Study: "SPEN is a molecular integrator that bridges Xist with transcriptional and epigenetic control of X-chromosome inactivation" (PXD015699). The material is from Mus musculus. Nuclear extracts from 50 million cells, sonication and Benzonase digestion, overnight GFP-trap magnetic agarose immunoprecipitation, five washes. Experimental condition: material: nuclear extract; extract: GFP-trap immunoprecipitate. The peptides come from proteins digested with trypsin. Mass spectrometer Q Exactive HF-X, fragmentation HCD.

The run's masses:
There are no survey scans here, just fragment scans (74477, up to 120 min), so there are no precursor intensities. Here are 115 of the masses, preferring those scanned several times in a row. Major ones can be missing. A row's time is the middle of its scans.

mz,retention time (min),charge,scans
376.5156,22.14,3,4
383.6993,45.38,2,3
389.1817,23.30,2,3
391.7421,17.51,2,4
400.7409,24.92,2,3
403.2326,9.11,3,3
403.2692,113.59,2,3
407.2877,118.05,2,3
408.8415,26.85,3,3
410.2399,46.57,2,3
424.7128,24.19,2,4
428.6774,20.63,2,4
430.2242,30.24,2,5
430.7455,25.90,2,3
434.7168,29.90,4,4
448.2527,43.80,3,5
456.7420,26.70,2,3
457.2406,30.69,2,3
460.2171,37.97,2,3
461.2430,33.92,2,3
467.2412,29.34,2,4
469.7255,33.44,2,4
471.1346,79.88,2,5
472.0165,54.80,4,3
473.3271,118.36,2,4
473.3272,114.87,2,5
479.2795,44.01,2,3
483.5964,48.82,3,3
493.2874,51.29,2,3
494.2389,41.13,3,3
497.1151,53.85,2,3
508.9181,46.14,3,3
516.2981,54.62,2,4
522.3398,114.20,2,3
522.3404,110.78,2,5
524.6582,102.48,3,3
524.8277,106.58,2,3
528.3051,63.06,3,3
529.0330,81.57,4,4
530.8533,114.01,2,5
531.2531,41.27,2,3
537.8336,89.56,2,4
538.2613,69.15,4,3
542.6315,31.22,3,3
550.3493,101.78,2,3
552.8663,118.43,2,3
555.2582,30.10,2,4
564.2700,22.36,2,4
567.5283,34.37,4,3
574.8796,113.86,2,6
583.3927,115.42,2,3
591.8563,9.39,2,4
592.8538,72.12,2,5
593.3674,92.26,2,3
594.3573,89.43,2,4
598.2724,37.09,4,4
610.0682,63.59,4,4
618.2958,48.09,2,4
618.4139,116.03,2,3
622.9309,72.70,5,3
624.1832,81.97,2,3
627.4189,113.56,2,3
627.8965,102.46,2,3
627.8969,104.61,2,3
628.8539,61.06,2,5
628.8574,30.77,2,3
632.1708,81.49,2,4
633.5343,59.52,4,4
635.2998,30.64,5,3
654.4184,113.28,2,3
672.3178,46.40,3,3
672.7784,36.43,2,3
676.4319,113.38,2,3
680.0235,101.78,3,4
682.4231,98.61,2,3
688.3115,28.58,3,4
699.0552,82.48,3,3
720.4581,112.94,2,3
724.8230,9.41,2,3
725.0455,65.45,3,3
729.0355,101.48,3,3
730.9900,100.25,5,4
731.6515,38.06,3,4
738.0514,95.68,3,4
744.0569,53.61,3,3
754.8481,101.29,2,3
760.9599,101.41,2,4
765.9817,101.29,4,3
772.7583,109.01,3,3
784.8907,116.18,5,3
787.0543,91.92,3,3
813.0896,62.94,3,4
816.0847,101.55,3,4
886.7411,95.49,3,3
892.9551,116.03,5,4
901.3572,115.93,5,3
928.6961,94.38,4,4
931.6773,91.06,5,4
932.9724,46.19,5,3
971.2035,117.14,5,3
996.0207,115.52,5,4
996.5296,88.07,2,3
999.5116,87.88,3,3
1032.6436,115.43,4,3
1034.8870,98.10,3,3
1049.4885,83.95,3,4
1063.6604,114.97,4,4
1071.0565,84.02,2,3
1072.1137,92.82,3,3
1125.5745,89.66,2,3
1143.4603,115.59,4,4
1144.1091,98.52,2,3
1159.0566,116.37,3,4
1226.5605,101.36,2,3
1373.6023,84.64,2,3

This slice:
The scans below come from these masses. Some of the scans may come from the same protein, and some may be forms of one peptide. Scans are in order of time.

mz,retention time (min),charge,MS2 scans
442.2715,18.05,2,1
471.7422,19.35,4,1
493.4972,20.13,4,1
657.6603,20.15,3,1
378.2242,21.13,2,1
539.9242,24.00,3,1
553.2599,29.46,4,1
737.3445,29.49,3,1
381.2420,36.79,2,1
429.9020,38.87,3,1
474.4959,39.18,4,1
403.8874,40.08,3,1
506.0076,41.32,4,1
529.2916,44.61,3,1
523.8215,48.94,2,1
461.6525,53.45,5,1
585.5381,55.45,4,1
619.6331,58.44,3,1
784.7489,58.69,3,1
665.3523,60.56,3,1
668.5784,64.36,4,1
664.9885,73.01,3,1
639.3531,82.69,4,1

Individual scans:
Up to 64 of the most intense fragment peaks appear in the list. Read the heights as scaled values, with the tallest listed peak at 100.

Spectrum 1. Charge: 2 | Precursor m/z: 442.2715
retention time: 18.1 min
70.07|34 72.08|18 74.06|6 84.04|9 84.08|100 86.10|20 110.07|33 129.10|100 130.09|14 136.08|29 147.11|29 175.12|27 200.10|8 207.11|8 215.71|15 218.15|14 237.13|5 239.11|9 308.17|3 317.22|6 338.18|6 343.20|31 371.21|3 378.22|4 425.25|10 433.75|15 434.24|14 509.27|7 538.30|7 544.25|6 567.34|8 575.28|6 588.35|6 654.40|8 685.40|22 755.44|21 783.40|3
Sequence: KTSLHVAK
Confidence in the match: 99%
Alternatives: none found
Marked peaks:
m/z 72.08: imm(V)
m/z 74.06: imm(T)
m/z 84.08: imm(K-NH3)
m/z 86.10: imm(L/I)
m/z 110.07: imm(H)
m/z 129.10: y1-H2O
m/z 130.09: y1-NH3
m/z 147.11: y1
m/z 218.15: y2
m/z 308.17: int(HVA)
m/z 317.22: y3
m/z 338.18: int(SLH)
m/z 378.22: y7 2+
m/z 433.75: p-NH3 2+
m/z 567.34: b5
m/z 654.40: y6
m/z 755.44: y7

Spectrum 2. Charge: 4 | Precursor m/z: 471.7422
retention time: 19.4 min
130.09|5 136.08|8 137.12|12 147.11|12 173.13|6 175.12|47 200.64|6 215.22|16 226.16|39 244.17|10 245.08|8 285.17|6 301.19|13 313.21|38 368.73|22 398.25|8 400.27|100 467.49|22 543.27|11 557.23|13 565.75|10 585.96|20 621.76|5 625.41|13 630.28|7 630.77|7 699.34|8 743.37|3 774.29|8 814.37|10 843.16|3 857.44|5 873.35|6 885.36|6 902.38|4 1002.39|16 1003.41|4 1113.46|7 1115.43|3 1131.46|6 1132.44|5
Sequence: KEEREDDIDEPKPKR
Confidence in the match: 90%
Alternatives: none found
Marked peaks:
m/z 175.12: y1
m/z 200.64: y3 2+
m/z 226.16: int(PK)
m/z 245.08: int(ED)
m/z 313.21: y5 2+
m/z 368.73: y6-H2O 2+
m/z 400.27: y3
m/z 467.49: p-NH3 4+
m/z 565.75: b9 2+
m/z 585.96: y14 3+
m/z 621.76: b10-NH3 2+
m/z 625.41: y5
m/z 630.28: b10 2+
m/z 885.36: b7-NH3
m/z 902.38: b7

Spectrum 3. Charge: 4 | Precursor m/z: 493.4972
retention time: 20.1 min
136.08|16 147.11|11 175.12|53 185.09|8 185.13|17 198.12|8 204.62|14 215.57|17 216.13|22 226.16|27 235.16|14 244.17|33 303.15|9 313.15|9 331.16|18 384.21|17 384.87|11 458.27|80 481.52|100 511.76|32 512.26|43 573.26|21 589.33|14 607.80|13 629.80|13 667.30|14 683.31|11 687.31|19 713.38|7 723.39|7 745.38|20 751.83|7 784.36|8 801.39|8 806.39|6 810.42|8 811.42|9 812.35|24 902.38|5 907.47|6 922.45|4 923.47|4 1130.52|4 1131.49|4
Sequence: DKKEEREDDIDEPKPK
Confidence in the match: 90%
Alternatives: none found
Marked peaks:
m/z 147.11: y1
m/z 216.13: a2
m/z 226.16: y2-H2O
m/z 235.16: y4 2+
m/z 244.17: y2
m/z 573.26: b9 2+
m/z 629.80: b10 2+
m/z 687.31: b11 2+
m/z 713.38: y6
m/z 751.83: b12 2+

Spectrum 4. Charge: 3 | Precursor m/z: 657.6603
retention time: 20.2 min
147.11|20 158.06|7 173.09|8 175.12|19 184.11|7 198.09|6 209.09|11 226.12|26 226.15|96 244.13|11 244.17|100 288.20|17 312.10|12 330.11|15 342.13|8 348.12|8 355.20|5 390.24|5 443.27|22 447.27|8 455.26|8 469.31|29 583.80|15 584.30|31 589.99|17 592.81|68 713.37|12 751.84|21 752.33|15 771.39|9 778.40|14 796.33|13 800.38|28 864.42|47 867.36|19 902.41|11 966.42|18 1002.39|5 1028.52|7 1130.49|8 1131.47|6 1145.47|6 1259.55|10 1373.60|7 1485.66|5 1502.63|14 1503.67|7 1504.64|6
Same neutral mass as scan 3, in a different charge state and at about the same time. Shared peaks include that scan's b12 2+, y1, y2 and y6.
Sequence: DKKEEREDDIDEPKPK
Confidence in the match: 90%
Alternatives: none found
Marked peaks:
m/z 147.11: y1
m/z 226.12: b2-H2O
m/z 226.15: y2-H2O
m/z 244.13: b2
m/z 244.17: y2
m/z 342.13: int(DEP)
m/z 355.20: b3-NH3
m/z 469.31: y4
m/z 713.37: y6
m/z 751.84: b12 2+
m/z 800.38: b13 2+
m/z 864.42: b14 2+
m/z 1373.60: b11
m/z 1485.66: b12-NH3
m/z 1502.63: b12

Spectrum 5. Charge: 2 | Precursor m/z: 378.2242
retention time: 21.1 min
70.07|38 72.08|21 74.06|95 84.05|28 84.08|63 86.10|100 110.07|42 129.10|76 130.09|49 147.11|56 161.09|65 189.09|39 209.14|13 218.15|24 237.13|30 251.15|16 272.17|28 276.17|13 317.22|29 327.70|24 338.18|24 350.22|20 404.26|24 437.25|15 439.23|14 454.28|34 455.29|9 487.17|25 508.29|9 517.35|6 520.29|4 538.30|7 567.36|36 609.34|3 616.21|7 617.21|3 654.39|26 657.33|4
Against scan 1, this peptide measures about 128.09 Da lighter. Shared peaks include that scan's y1, y2, y3 and y6.
Sequence: TSLHVAK
Confidence in the match: 99%
Alternatives: none found
Marked peaks:
m/z 72.08: imm(V)
m/z 74.06: a1
m/z 84.08: imm(K-NH3)
m/z 86.10: imm(L/I)
m/z 110.07: imm(H)
m/z 129.10: y1-H2O
m/z 130.09: y1-NH3
m/z 147.11: y1
m/z 161.09: a2
m/z 189.09: b2
m/z 209.14: int(HV-CO)
m/z 218.15: y2
m/z 237.13: int(HV)
m/z 251.15: int(LH)
m/z 317.22: y3
m/z 327.70: y6 2+
m/z 338.18: int(SLH)
m/z 350.22: int(LHV)
m/z 437.25: y4-NH3
m/z 439.23: b4
m/z 454.28: y4
m/z 520.29: b5-H2O
m/z 538.30: b5
m/z 567.36: y5
m/z 609.34: b6
m/z 654.39: y6

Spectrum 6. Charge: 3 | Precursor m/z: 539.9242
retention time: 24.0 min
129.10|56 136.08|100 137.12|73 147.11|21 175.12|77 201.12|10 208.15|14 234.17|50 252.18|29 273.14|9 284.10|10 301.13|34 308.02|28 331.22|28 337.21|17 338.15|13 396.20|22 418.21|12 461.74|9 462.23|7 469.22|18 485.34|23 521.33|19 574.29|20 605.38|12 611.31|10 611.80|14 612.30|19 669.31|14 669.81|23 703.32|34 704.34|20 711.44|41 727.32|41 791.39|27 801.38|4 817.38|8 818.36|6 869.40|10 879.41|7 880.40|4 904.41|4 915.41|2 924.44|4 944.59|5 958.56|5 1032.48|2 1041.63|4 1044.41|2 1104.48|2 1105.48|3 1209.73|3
Sequence: EGGRGGISSGGEGVQDR
Confidence in the match: 90%
Alternatives: none found
Marked peaks:
m/z 175.12: y1
m/z 418.21: y3
m/z 574.29: y5
m/z 703.32: y6
m/z 801.38: b9
m/z 817.38: y8
m/z 904.41: y9
m/z 915.41: b11

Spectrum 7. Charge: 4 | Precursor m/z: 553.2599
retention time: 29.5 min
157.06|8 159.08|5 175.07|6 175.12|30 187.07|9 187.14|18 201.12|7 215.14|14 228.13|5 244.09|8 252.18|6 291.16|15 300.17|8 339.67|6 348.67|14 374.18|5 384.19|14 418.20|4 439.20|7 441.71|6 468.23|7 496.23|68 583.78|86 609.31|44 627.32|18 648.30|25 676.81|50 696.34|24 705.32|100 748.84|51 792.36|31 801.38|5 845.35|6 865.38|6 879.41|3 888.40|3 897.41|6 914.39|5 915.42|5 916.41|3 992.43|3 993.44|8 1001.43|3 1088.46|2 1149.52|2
Against scan 6, this peptide measures about 592.26 Da heavier. Shared peaks include scan 6's b9, b11 and y1.
Sequence: EGGRGGISSGGEGVQDRDSSFR
Confidence in the match: 99%
Alternatives: none found
Marked peaks:
m/z 157.06: int(SS-H2O)
m/z 159.08: a2
m/z 175.07: int(SS)
m/z 175.12: y1
m/z 187.07: b2
m/z 201.12: int(IS)
m/z 228.13: int(VQ)
m/z 244.09: b3
m/z 348.67: b8-H2O 2+
m/z 384.19: y6 2+
m/z 439.20: b5-H2O
m/z 441.71: y7 2+
m/z 496.23: b6-H2O
m/z 583.78: y10 2+
m/z 609.31: b7-H2O
m/z 627.32: b7
m/z 648.30: y11 2+
m/z 676.81: y12 2+
m/z 696.34: b8-H2O
m/z 705.32: y13 2+
m/z 748.84: y14 2+
m/z 792.36: y15 2+
m/z 801.38: b9
m/z 865.38: y7-NH3
m/z 897.41: b11-H2O
m/z 915.42: b11
m/z 993.44: y8-NH3
m/z 1149.52: y10-NH3

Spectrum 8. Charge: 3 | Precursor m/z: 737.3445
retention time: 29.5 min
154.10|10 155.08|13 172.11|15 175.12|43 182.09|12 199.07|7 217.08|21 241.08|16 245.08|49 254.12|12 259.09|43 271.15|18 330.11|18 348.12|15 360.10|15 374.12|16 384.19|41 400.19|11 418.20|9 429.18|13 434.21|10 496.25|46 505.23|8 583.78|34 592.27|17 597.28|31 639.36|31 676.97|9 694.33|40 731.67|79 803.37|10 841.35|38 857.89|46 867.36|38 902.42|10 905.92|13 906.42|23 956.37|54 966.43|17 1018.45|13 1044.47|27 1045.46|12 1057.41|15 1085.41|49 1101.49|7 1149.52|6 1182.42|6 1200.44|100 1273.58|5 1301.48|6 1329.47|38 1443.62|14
Same neutral mass as scan 7, at another charge and at about the same time. Recurring here: scan 7's y1, y6 2+ and y10 2+.
Sequence: EGGRGGISSGGEGVQDRDSSFR
Confidence in the match: 90%
Alternatives: none found
Marked peaks:
m/z 175.12: y1
m/z 271.15: int(GGR)
m/z 384.19: y6 2+
m/z 400.19: b4
m/z 496.25: y4
m/z 583.78: y10 2+
m/z 592.27: b14-NH3 2+
m/z 694.33: y21 3+
m/z 731.67: p-NH3 3+
m/z 857.89: b18 2+
m/z 905.92: y18 2+
m/z 906.42: y18 2+ isotope
m/z 1018.45: b21 2+
m/z 1044.47: b12
m/z 1101.49: b13
m/z 1149.52: y10-NH3
m/z 1443.62: b16

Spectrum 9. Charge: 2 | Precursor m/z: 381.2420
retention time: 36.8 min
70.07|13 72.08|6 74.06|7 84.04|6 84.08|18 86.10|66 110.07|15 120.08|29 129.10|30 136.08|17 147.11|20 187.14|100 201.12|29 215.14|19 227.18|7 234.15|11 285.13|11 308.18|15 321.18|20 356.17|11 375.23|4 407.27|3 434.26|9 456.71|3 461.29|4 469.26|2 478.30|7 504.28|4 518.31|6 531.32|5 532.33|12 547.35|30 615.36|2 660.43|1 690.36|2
Sequence: TILLSSK
Confidence in the match: 98%
Alternatives: none found
Marked peaks:
m/z 74.06: a1
m/z 84.08: imm(K-NH3)
m/z 86.10: imm(L/I)
m/z 129.10: y1-H2O
m/z 147.11: y1
m/z 187.14: a2
m/z 201.12: int(LS)
m/z 215.14: b2
m/z 227.18: int(IL)
m/z 234.15: y2
m/z 321.18: y3
m/z 434.26: y4
m/z 547.35: y5
m/z 660.43: y6

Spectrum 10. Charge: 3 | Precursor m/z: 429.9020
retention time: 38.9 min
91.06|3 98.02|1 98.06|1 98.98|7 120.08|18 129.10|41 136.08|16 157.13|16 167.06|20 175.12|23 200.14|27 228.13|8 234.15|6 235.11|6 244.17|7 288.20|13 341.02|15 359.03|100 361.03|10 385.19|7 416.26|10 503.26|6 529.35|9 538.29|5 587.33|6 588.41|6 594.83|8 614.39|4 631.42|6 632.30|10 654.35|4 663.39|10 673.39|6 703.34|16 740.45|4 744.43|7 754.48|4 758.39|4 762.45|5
Sequence: NNRYPNLQLR
Confidence in the match: 99%
Alternatives: none found
Marked peaks:
m/z 136.08: imm(Y)
m/z 175.12: y1
m/z 288.20: y2
m/z 385.19: b3
m/z 416.26: y3
m/z 529.35: y4
m/z 587.33: y9 2+
m/z 740.45: y6

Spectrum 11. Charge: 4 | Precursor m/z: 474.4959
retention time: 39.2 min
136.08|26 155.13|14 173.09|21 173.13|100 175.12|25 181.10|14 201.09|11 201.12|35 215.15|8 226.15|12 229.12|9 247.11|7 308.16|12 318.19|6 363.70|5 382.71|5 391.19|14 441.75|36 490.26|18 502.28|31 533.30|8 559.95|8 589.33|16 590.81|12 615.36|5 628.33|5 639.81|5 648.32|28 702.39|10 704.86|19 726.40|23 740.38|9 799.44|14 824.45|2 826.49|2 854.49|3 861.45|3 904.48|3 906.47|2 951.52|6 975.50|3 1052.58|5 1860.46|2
Sequence: SLQSALDDNPKHVVSER
Confidence in the match: 99%
Alternatives: none found
Marked peaks:
m/z 173.13: a2
m/z 175.12: y1
m/z 201.12: b2
m/z 226.15: int(PK)
m/z 229.12: int(LD)
m/z 363.70: y6 2+
m/z 391.19: y3
m/z 490.26: y4
m/z 533.30: y9 2+
m/z 589.33: y5
m/z 590.81: y10 2+
m/z 639.81: y11-NH3 2+
m/z 648.32: y11 2+
m/z 704.86: y12 2+
m/z 726.40: y6
m/z 740.38: y13 2+
m/z 854.49: y7
m/z 951.52: y8

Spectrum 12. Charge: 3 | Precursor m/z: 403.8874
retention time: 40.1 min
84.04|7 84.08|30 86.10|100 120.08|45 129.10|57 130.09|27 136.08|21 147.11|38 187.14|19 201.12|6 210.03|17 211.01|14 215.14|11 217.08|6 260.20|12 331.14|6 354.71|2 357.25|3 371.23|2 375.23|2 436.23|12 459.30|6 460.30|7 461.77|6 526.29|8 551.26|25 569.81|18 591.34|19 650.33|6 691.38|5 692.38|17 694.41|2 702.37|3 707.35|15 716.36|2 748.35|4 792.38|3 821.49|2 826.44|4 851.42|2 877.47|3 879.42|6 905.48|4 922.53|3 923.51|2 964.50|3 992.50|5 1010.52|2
Sequence: ASETLREYLK
Confidence in the match: 99%
Alternatives: none found
Marked peaks:
m/z 84.04: imm(E-H2O)
m/z 84.08: imm(K-NH3)
m/z 86.10: imm(L/I)
m/z 129.10: y1-H2O
m/z 130.09: y1-NH3
m/z 136.08: imm(Y)
m/z 147.11: y1
m/z 260.20: y2
m/z 354.71: y5 2+
m/z 461.77: y7 2+
m/z 526.29: y8 2+
m/z 569.81: y9 2+
m/z 691.38: y5-NH3
m/z 821.49: y6
m/z 922.53: y7

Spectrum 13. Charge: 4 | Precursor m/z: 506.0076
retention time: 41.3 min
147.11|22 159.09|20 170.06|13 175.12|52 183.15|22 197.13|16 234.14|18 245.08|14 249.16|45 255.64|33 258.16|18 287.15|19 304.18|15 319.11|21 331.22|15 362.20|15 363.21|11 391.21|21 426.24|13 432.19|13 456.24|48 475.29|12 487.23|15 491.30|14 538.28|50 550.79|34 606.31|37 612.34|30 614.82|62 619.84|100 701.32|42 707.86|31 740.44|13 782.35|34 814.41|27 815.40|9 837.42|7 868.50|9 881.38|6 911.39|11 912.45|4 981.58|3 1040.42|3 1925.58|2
Sequence: FRSFEDEEIQKHLQSK
Confidence in the match: 99%
Alternatives: none found
Marked peaks:
m/z 147.11: y1
m/z 234.14: y2
m/z 287.15: b2-NH3
m/z 304.18: b2
m/z 362.20: y3
m/z 363.21: a3
m/z 391.21: b3
m/z 426.24: y7-NH3 2+
m/z 475.29: y4
m/z 491.30: y8 2+
m/z 538.28: b4
m/z 612.34: y5
m/z 740.44: y6
m/z 782.35: b6
m/z 868.50: y7
m/z 911.39: b7
m/z 981.58: y8

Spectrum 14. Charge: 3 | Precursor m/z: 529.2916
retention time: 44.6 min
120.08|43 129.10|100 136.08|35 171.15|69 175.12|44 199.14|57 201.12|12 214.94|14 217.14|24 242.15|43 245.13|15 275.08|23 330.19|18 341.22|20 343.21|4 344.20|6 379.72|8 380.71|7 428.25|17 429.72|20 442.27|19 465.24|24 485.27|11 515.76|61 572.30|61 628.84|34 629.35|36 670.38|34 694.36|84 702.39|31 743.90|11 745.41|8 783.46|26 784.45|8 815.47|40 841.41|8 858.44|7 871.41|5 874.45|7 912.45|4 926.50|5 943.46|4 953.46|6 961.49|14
Sequence: VVMLLTAGGGGGAGGGRR
Confidence in the match: 90%
Alternatives: none found
Marked peaks:
m/z 171.15: a2
m/z 175.12: y1
m/z 199.14: b2
m/z 217.14: int(ML-CO)
m/z 245.13: int(ML)
m/z 330.19: b3
m/z 344.20: int(VML)
m/z 429.72: y11 2+
m/z 465.24: y12 2+
m/z 515.76: y13 2+
m/z 572.30: y14 2+
m/z 628.84: y15 2+
m/z 629.35: y15 2+ isotope
m/z 694.36: y16 2+
m/z 743.90: y17 2+
m/z 841.41: y11-NH3

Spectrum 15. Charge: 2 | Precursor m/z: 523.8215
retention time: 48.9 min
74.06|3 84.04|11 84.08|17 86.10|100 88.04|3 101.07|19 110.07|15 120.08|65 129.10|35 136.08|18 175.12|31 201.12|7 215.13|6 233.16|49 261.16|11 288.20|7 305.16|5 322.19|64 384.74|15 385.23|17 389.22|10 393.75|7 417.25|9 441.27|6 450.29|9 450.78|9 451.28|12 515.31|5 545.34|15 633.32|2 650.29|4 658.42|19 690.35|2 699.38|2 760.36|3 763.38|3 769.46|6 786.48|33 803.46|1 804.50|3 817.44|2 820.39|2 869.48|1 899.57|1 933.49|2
Sequence: FIQLKLER
Confidence in the match: 99%
Alternatives: none found
Marked peaks:
m/z 84.04: imm(E-H2O)
m/z 84.08: imm(K-NH3)
m/z 86.10: imm(L/I)
m/z 101.07: imm(Q)
m/z 120.08: imm(F)
m/z 175.12: y1
m/z 233.16: a2
m/z 261.16: b2
m/z 384.74: y6-H2O 2+
m/z 385.23: y6-NH3 2+
m/z 389.22: b3
m/z 393.75: y6 2+
m/z 417.25: y3
m/z 450.29: y7 2+
m/z 515.31: p-NH3 2+
m/z 545.34: y4
m/z 658.42: y5
m/z 769.46: y6-NH3
m/z 786.48: y6
m/z 899.57: y7

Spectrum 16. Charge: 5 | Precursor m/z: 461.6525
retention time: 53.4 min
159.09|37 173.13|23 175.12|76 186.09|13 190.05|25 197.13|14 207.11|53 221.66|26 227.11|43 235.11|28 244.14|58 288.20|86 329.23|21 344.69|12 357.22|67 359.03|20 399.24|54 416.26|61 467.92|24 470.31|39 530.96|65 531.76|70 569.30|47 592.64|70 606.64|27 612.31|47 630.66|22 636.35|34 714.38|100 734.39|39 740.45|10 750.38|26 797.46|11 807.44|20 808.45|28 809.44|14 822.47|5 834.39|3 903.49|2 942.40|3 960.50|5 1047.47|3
Relative to scan 10, the neutral mass is about 1016.54 Da heavier. Recurring here: scan 10's y1, y2, y3 and y6.
Sequence: SRLLEDFRNNRYPNLQLR
Confidence in the match: 99%
Alternatives: none found
Marked peaks:
m/z 175.12: y1
m/z 227.11: b2-NH3
m/z 244.14: b2
m/z 288.20: y2
m/z 329.23: a3
m/z 357.22: b3
m/z 399.24: y3-NH3
m/z 416.26: y3
m/z 467.92: b11 3+
m/z 470.31: b4
m/z 530.96: y12 3+
m/z 569.30: y13 3+
m/z 592.64: b14 3+
m/z 612.31: y14 3+
m/z 714.38: b6
m/z 740.45: y6

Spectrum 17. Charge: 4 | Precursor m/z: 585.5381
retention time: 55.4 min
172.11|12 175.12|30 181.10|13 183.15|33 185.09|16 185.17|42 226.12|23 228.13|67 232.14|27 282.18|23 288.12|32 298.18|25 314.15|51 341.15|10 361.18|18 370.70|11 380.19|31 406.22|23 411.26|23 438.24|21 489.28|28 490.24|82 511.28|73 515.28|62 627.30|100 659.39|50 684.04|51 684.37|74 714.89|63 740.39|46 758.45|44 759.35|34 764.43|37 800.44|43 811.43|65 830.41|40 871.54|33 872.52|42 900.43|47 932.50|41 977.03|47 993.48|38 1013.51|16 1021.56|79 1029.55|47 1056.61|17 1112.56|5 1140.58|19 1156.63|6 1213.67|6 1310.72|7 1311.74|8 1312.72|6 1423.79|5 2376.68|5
Sequence: no reliable match
Seems to contain ions of: SPILVATAVAAR [z=2] - y1 175.12, b2 185.09, b3 298.18, b4 411.26, y7 659.39, y8 758.45, y9 871.54

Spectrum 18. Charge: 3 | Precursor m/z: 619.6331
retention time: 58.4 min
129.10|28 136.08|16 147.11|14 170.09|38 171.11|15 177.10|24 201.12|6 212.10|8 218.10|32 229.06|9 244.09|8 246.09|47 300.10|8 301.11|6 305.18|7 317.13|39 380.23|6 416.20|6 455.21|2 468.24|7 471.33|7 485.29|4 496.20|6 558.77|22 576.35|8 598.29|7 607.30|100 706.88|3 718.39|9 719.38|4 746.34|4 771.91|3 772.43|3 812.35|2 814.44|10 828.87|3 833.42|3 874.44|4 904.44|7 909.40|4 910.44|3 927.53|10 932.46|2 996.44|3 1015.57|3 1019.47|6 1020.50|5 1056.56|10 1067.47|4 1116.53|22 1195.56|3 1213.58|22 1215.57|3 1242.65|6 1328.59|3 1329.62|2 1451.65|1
Sequence: NMAVLDPPDADHLYSAK
Confidence in the match: 99%
Alternatives: none found
Marked peaks:
m/z 129.10: y1-H2O
m/z 136.08: imm(Y)
m/z 147.11: y1
m/z 171.11: int(AV)
m/z 201.12: y2-NH3
m/z 218.10: a2
m/z 229.06: b2-NH3
m/z 246.09: b2
m/z 300.10: b3-NH3
m/z 305.18: y3
m/z 317.13: b3
m/z 416.20: b4
m/z 468.24: y4
m/z 496.20: int(PPDAD)
m/z 558.77: y10 2+
m/z 598.29: y11-H2O 2+
m/z 607.30: y11 2+
m/z 718.39: y6
m/z 833.42: y7
m/z 1019.47: y9
m/z 1116.53: y10
m/z 1195.56: y11-H2O
m/z 1213.58: y11

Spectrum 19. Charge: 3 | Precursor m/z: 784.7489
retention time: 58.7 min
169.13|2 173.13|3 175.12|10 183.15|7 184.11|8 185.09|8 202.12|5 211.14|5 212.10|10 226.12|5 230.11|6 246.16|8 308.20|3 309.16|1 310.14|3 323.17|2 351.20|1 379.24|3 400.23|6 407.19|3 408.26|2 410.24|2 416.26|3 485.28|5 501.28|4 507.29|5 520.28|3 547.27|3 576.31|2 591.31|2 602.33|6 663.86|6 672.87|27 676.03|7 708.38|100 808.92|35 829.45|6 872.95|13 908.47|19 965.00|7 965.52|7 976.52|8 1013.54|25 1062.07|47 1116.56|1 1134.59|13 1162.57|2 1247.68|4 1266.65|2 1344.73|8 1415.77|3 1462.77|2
Sequence: QTPPLAQPSASPYREALELQR
Confidence in the match: 90%
Alternatives: none found
Marked peaks:
m/z 175.12: y1
m/z 183.15: int(PL-CO)
m/z 185.09: int(PS)
m/z 202.12: a2
m/z 211.14: int(PL)
m/z 212.10: b2-H2O
m/z 226.12: int(QP)
m/z 230.11: b2
m/z 308.20: int(PPL)
m/z 309.16: b3-H2O
m/z 310.14: b3-NH3
m/z 407.19: b4-NH3
m/z 410.24: int(PLAQ)
m/z 416.26: y3
m/z 507.29: int(PPLAQ)
m/z 520.28: b5-NH3
m/z 591.31: b6-NH3
m/z 676.03: y18 3+
m/z 708.38: y19 3+
m/z 808.92: y14 2+
m/z 872.95: y15 2+
m/z 908.47: y16 2+
m/z 965.00: y17 2+
m/z 1013.54: y18 2+
m/z 1062.07: y19 2+

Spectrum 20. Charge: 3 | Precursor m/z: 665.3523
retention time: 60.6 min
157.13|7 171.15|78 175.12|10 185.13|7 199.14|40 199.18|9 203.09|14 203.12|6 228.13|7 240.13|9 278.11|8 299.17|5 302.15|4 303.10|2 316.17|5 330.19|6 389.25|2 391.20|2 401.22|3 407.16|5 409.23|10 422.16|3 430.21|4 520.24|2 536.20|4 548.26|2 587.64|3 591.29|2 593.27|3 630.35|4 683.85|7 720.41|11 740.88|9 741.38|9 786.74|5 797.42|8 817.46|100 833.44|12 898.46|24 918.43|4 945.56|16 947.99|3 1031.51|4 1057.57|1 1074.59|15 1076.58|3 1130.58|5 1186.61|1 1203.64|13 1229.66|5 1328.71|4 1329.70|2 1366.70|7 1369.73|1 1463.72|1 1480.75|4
Sequence: VVMALNYEEKPPYATLR
Confidence in the match: 99%
Alternatives: none found
Marked peaks:
m/z 157.13: int(AL-CO)
m/z 171.15: a2
m/z 175.12: y1
m/z 185.13: int(AL)
m/z 199.14: b2
m/z 203.09: int(MA)
m/z 228.13: int(LN)
m/z 278.11: int(NY)
m/z 299.17: int(ALN)
m/z 302.15: int(VMA)
m/z 316.17: int(MAL)
m/z 330.19: b3
m/z 389.25: y3
m/z 391.20: int(LNY)
m/z 401.22: b4
m/z 407.16: int(NYE)
m/z 409.23: y7 2+
m/z 422.16: int(YEE)
m/z 430.21: int(MALN)
m/z 520.24: int(LNYE)
m/z 536.20: int(NYEE)
m/z 683.85: y11 2+
m/z 720.41: y6
m/z 740.88: y12 2+
m/z 741.38: y12 2+ isotope
m/z 797.42: y13 2+
m/z 817.46: y7
m/z 898.46: y15 2+
m/z 945.56: y8
m/z 947.99: y16 2+
m/z 1057.57: y9-NH3
m/z 1074.59: y9
m/z 1186.61: y10-NH3
m/z 1203.64: y10
m/z 1366.70: y11
m/z 1463.72: y12-NH3
m/z 1480.75: y12

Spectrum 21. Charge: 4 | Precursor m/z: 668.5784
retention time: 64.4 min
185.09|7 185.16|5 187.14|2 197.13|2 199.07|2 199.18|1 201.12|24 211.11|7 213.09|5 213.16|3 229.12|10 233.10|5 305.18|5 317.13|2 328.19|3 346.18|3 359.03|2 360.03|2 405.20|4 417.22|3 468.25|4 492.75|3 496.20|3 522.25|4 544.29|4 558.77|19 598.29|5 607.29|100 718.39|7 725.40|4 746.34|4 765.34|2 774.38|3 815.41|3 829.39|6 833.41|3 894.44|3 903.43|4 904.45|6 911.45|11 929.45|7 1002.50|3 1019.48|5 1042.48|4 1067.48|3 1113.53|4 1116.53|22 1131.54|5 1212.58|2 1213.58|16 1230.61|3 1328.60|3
Against scan 18, the neutral mass is about 814.41 Da heavier. Shared peaks include that scan's y4, y6, y7, y9, y10, y10 2+, y11 and y11 2+. Moved by the same mass: that scan's b3 to 1131.54 (b10 here), b4 to 1230.61 (b11 here).
Sequence: EVESLEKNMAVLDPPDADHLYSAK
Confidence in the match: 99%
Alternatives: none found
Marked peaks:
m/z 185.09: int(DP-CO)
m/z 185.16: int(VL-CO)
m/z 201.12: a2
m/z 211.11: b2-H2O
m/z 213.09: int(DP)
m/z 213.16: int(VL)
m/z 229.12: b2
m/z 305.18: y3
m/z 317.13: int(NMA)
m/z 328.19: int(VLD)
m/z 405.20: y11 3+
m/z 417.22: y7 2+
m/z 468.25: y4
m/z 496.20: int(PPDAD)
m/z 558.77: y10 2+
m/z 598.29: y11-H2O 2+
m/z 607.29: y11 2+
m/z 718.39: y6
m/z 815.41: b7
m/z 833.41: y7
m/z 904.45: y8
m/z 911.45: b8-H2O
m/z 929.45: b8
m/z 1019.48: y9
m/z 1042.48: b9-H2O
m/z 1113.53: b10-H2O
m/z 1116.53: y10
m/z 1131.54: b10
m/z 1212.58: b11-H2O
m/z 1213.58: y11
m/z 1230.61: b11
m/z 1328.60: y12

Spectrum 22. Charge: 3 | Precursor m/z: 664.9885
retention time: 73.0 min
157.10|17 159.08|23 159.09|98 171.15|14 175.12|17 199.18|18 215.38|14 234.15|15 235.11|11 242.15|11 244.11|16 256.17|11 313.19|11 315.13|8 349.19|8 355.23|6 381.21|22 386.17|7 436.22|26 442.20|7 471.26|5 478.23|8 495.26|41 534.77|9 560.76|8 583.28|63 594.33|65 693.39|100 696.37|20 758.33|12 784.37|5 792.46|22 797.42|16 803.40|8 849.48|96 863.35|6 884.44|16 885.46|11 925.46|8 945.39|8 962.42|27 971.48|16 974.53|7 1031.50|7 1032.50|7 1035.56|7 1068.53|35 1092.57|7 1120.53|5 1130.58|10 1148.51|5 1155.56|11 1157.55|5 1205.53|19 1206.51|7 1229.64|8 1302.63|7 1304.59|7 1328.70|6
Sequence: SASSASSLFSPSSTLFSSSR
Confidence in the match: 99%
Alternatives: none found
Marked peaks:
m/z 159.08: b2
m/z 175.12: y1
m/z 315.13: b4-H2O
m/z 349.19: y3
m/z 386.17: b5-H2O
m/z 436.22: y4
m/z 534.77: y10 2+
m/z 583.28: y5
m/z 696.37: y6
m/z 797.42: y7
m/z 884.44: y8
m/z 971.48: y9
m/z 1068.53: y10
m/z 1155.56: y11
m/z 1302.63: y12

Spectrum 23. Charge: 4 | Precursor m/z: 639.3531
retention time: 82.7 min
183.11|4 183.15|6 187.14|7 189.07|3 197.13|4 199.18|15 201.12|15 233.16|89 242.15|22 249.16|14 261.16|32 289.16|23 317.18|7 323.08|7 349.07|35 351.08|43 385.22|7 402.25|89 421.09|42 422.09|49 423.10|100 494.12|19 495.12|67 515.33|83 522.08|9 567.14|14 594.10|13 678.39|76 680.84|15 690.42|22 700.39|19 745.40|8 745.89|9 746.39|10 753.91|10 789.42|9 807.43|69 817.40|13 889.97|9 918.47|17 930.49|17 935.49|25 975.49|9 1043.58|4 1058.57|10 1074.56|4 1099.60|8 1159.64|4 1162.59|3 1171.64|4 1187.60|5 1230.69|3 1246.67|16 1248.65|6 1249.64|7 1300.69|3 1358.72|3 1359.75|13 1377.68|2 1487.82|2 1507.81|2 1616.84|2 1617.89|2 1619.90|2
Sequence: FISTKLPDKTVEFLQEYIINR
Confidence in the match: 99%
Alternatives: none found
Marked peaks:
m/z 183.11: int(IS-H2O)
m/z 201.12: int(IS)
m/z 233.16: a2
m/z 242.15: int(LQ)
m/z 261.16: b2
m/z 289.16: y2
m/z 317.18: int(STK)
m/z 385.22: y3-NH3
m/z 402.25: y3
m/z 515.33: y4
m/z 678.39: y5
m/z 745.40: b13-NH3 2+
m/z 753.91: b13 2+
m/z 789.42: y6-H2O
m/z 807.43: y6
m/z 918.47: y7-NH3
m/z 930.49: b16-NH3 2+
m/z 935.49: y7
m/z 1359.75: b12
m/z 1619.90: b14

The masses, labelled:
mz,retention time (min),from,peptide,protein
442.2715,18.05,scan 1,KTSLHVAK,Akap8
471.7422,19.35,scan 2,KEEREDDIDEPKPKR,Ccar1
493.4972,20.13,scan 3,DKKEEREDDIDEPKPK,Ccar1
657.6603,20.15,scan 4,DKKEEREDDIDEPKPK,Ccar1
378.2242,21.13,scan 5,TSLHVAK,Akap8
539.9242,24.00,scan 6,EGGRGGISSGGEGVQDR,Akap8
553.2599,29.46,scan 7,EGGRGGISSGGEGVQDRDSSFR,Akap8
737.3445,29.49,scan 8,EGGRGGISSGGEGVQDRDSSFR,Akap8
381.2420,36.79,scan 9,TILLSSK,Dhx33 (or a close relative)
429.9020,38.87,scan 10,NNRYPNLQLR,Pum1
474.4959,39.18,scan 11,SLQSALDDNPKHVVSER,Vrk3
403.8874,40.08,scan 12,ASETLREYLK,Vrk3
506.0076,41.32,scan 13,FRSFEDEEIQKHLQSK,Akap8
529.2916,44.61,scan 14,VVMLLTAGGGGGAGGGRR,Dhx33
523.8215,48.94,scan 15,FIQLKLER,Pum1
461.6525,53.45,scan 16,SRLLEDFRNNRYPNLQLR,Pum1
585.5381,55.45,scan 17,unlabelled,-
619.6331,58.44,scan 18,NMAVLDPPDADHLYSAK,Ccar1
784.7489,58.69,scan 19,QTPPLAQPSASPYREALELQR,Dhx33
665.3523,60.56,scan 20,VVMALNYEEKPPYATLR,Vrk3
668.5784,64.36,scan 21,EVESLEKNMAVLDPPDADHLYSAK,Ccar1
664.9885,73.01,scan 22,SASSASSLFSPSSTLFSSSR,Pum1
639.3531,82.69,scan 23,FISTKLPDKTVEFLQEYIINR,Akap8

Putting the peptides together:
- Scans 1, 5, 6, 7, 8, 13 and 23: 6 peptides of A-kinase anchor protein 8 (Akap8, Q9DBR0). These scans cover residues 106-127, 394-409, 417-437 and 514-521 of its 687 residues.
- Scans 2, 3, 4, 18 and 21: 4 peptides of Cell division cycle and apoptosis regulator protein 1 (Ccar1, Q8CH18). These scans cover residues 422-445 and 810-826 of its 1146 residues.
- Scans 9, 14 and 19: 3 peptides of ATP-dependent RNA helicase DHX33 (Dhx33, Q80VY9). These scans cover residues 24-62 and 500-506 of its 698 residues. 1 of the peptides could also come from a close relative.
- Scans 10, 15, 16 and 22: 4 peptides of Pumilio homolog 1 (Pum1, Q80U78). These scans cover residues 798-817, 831-848 and 866-873 of its 1189 residues.
- Scans 11, 12 and 20: 3 peptides of Serine/threonine-protein kinase VRK3 (Vrk3, Q8K3G5). These scans cover residues 244-260 and 403-429 of its 453 residues.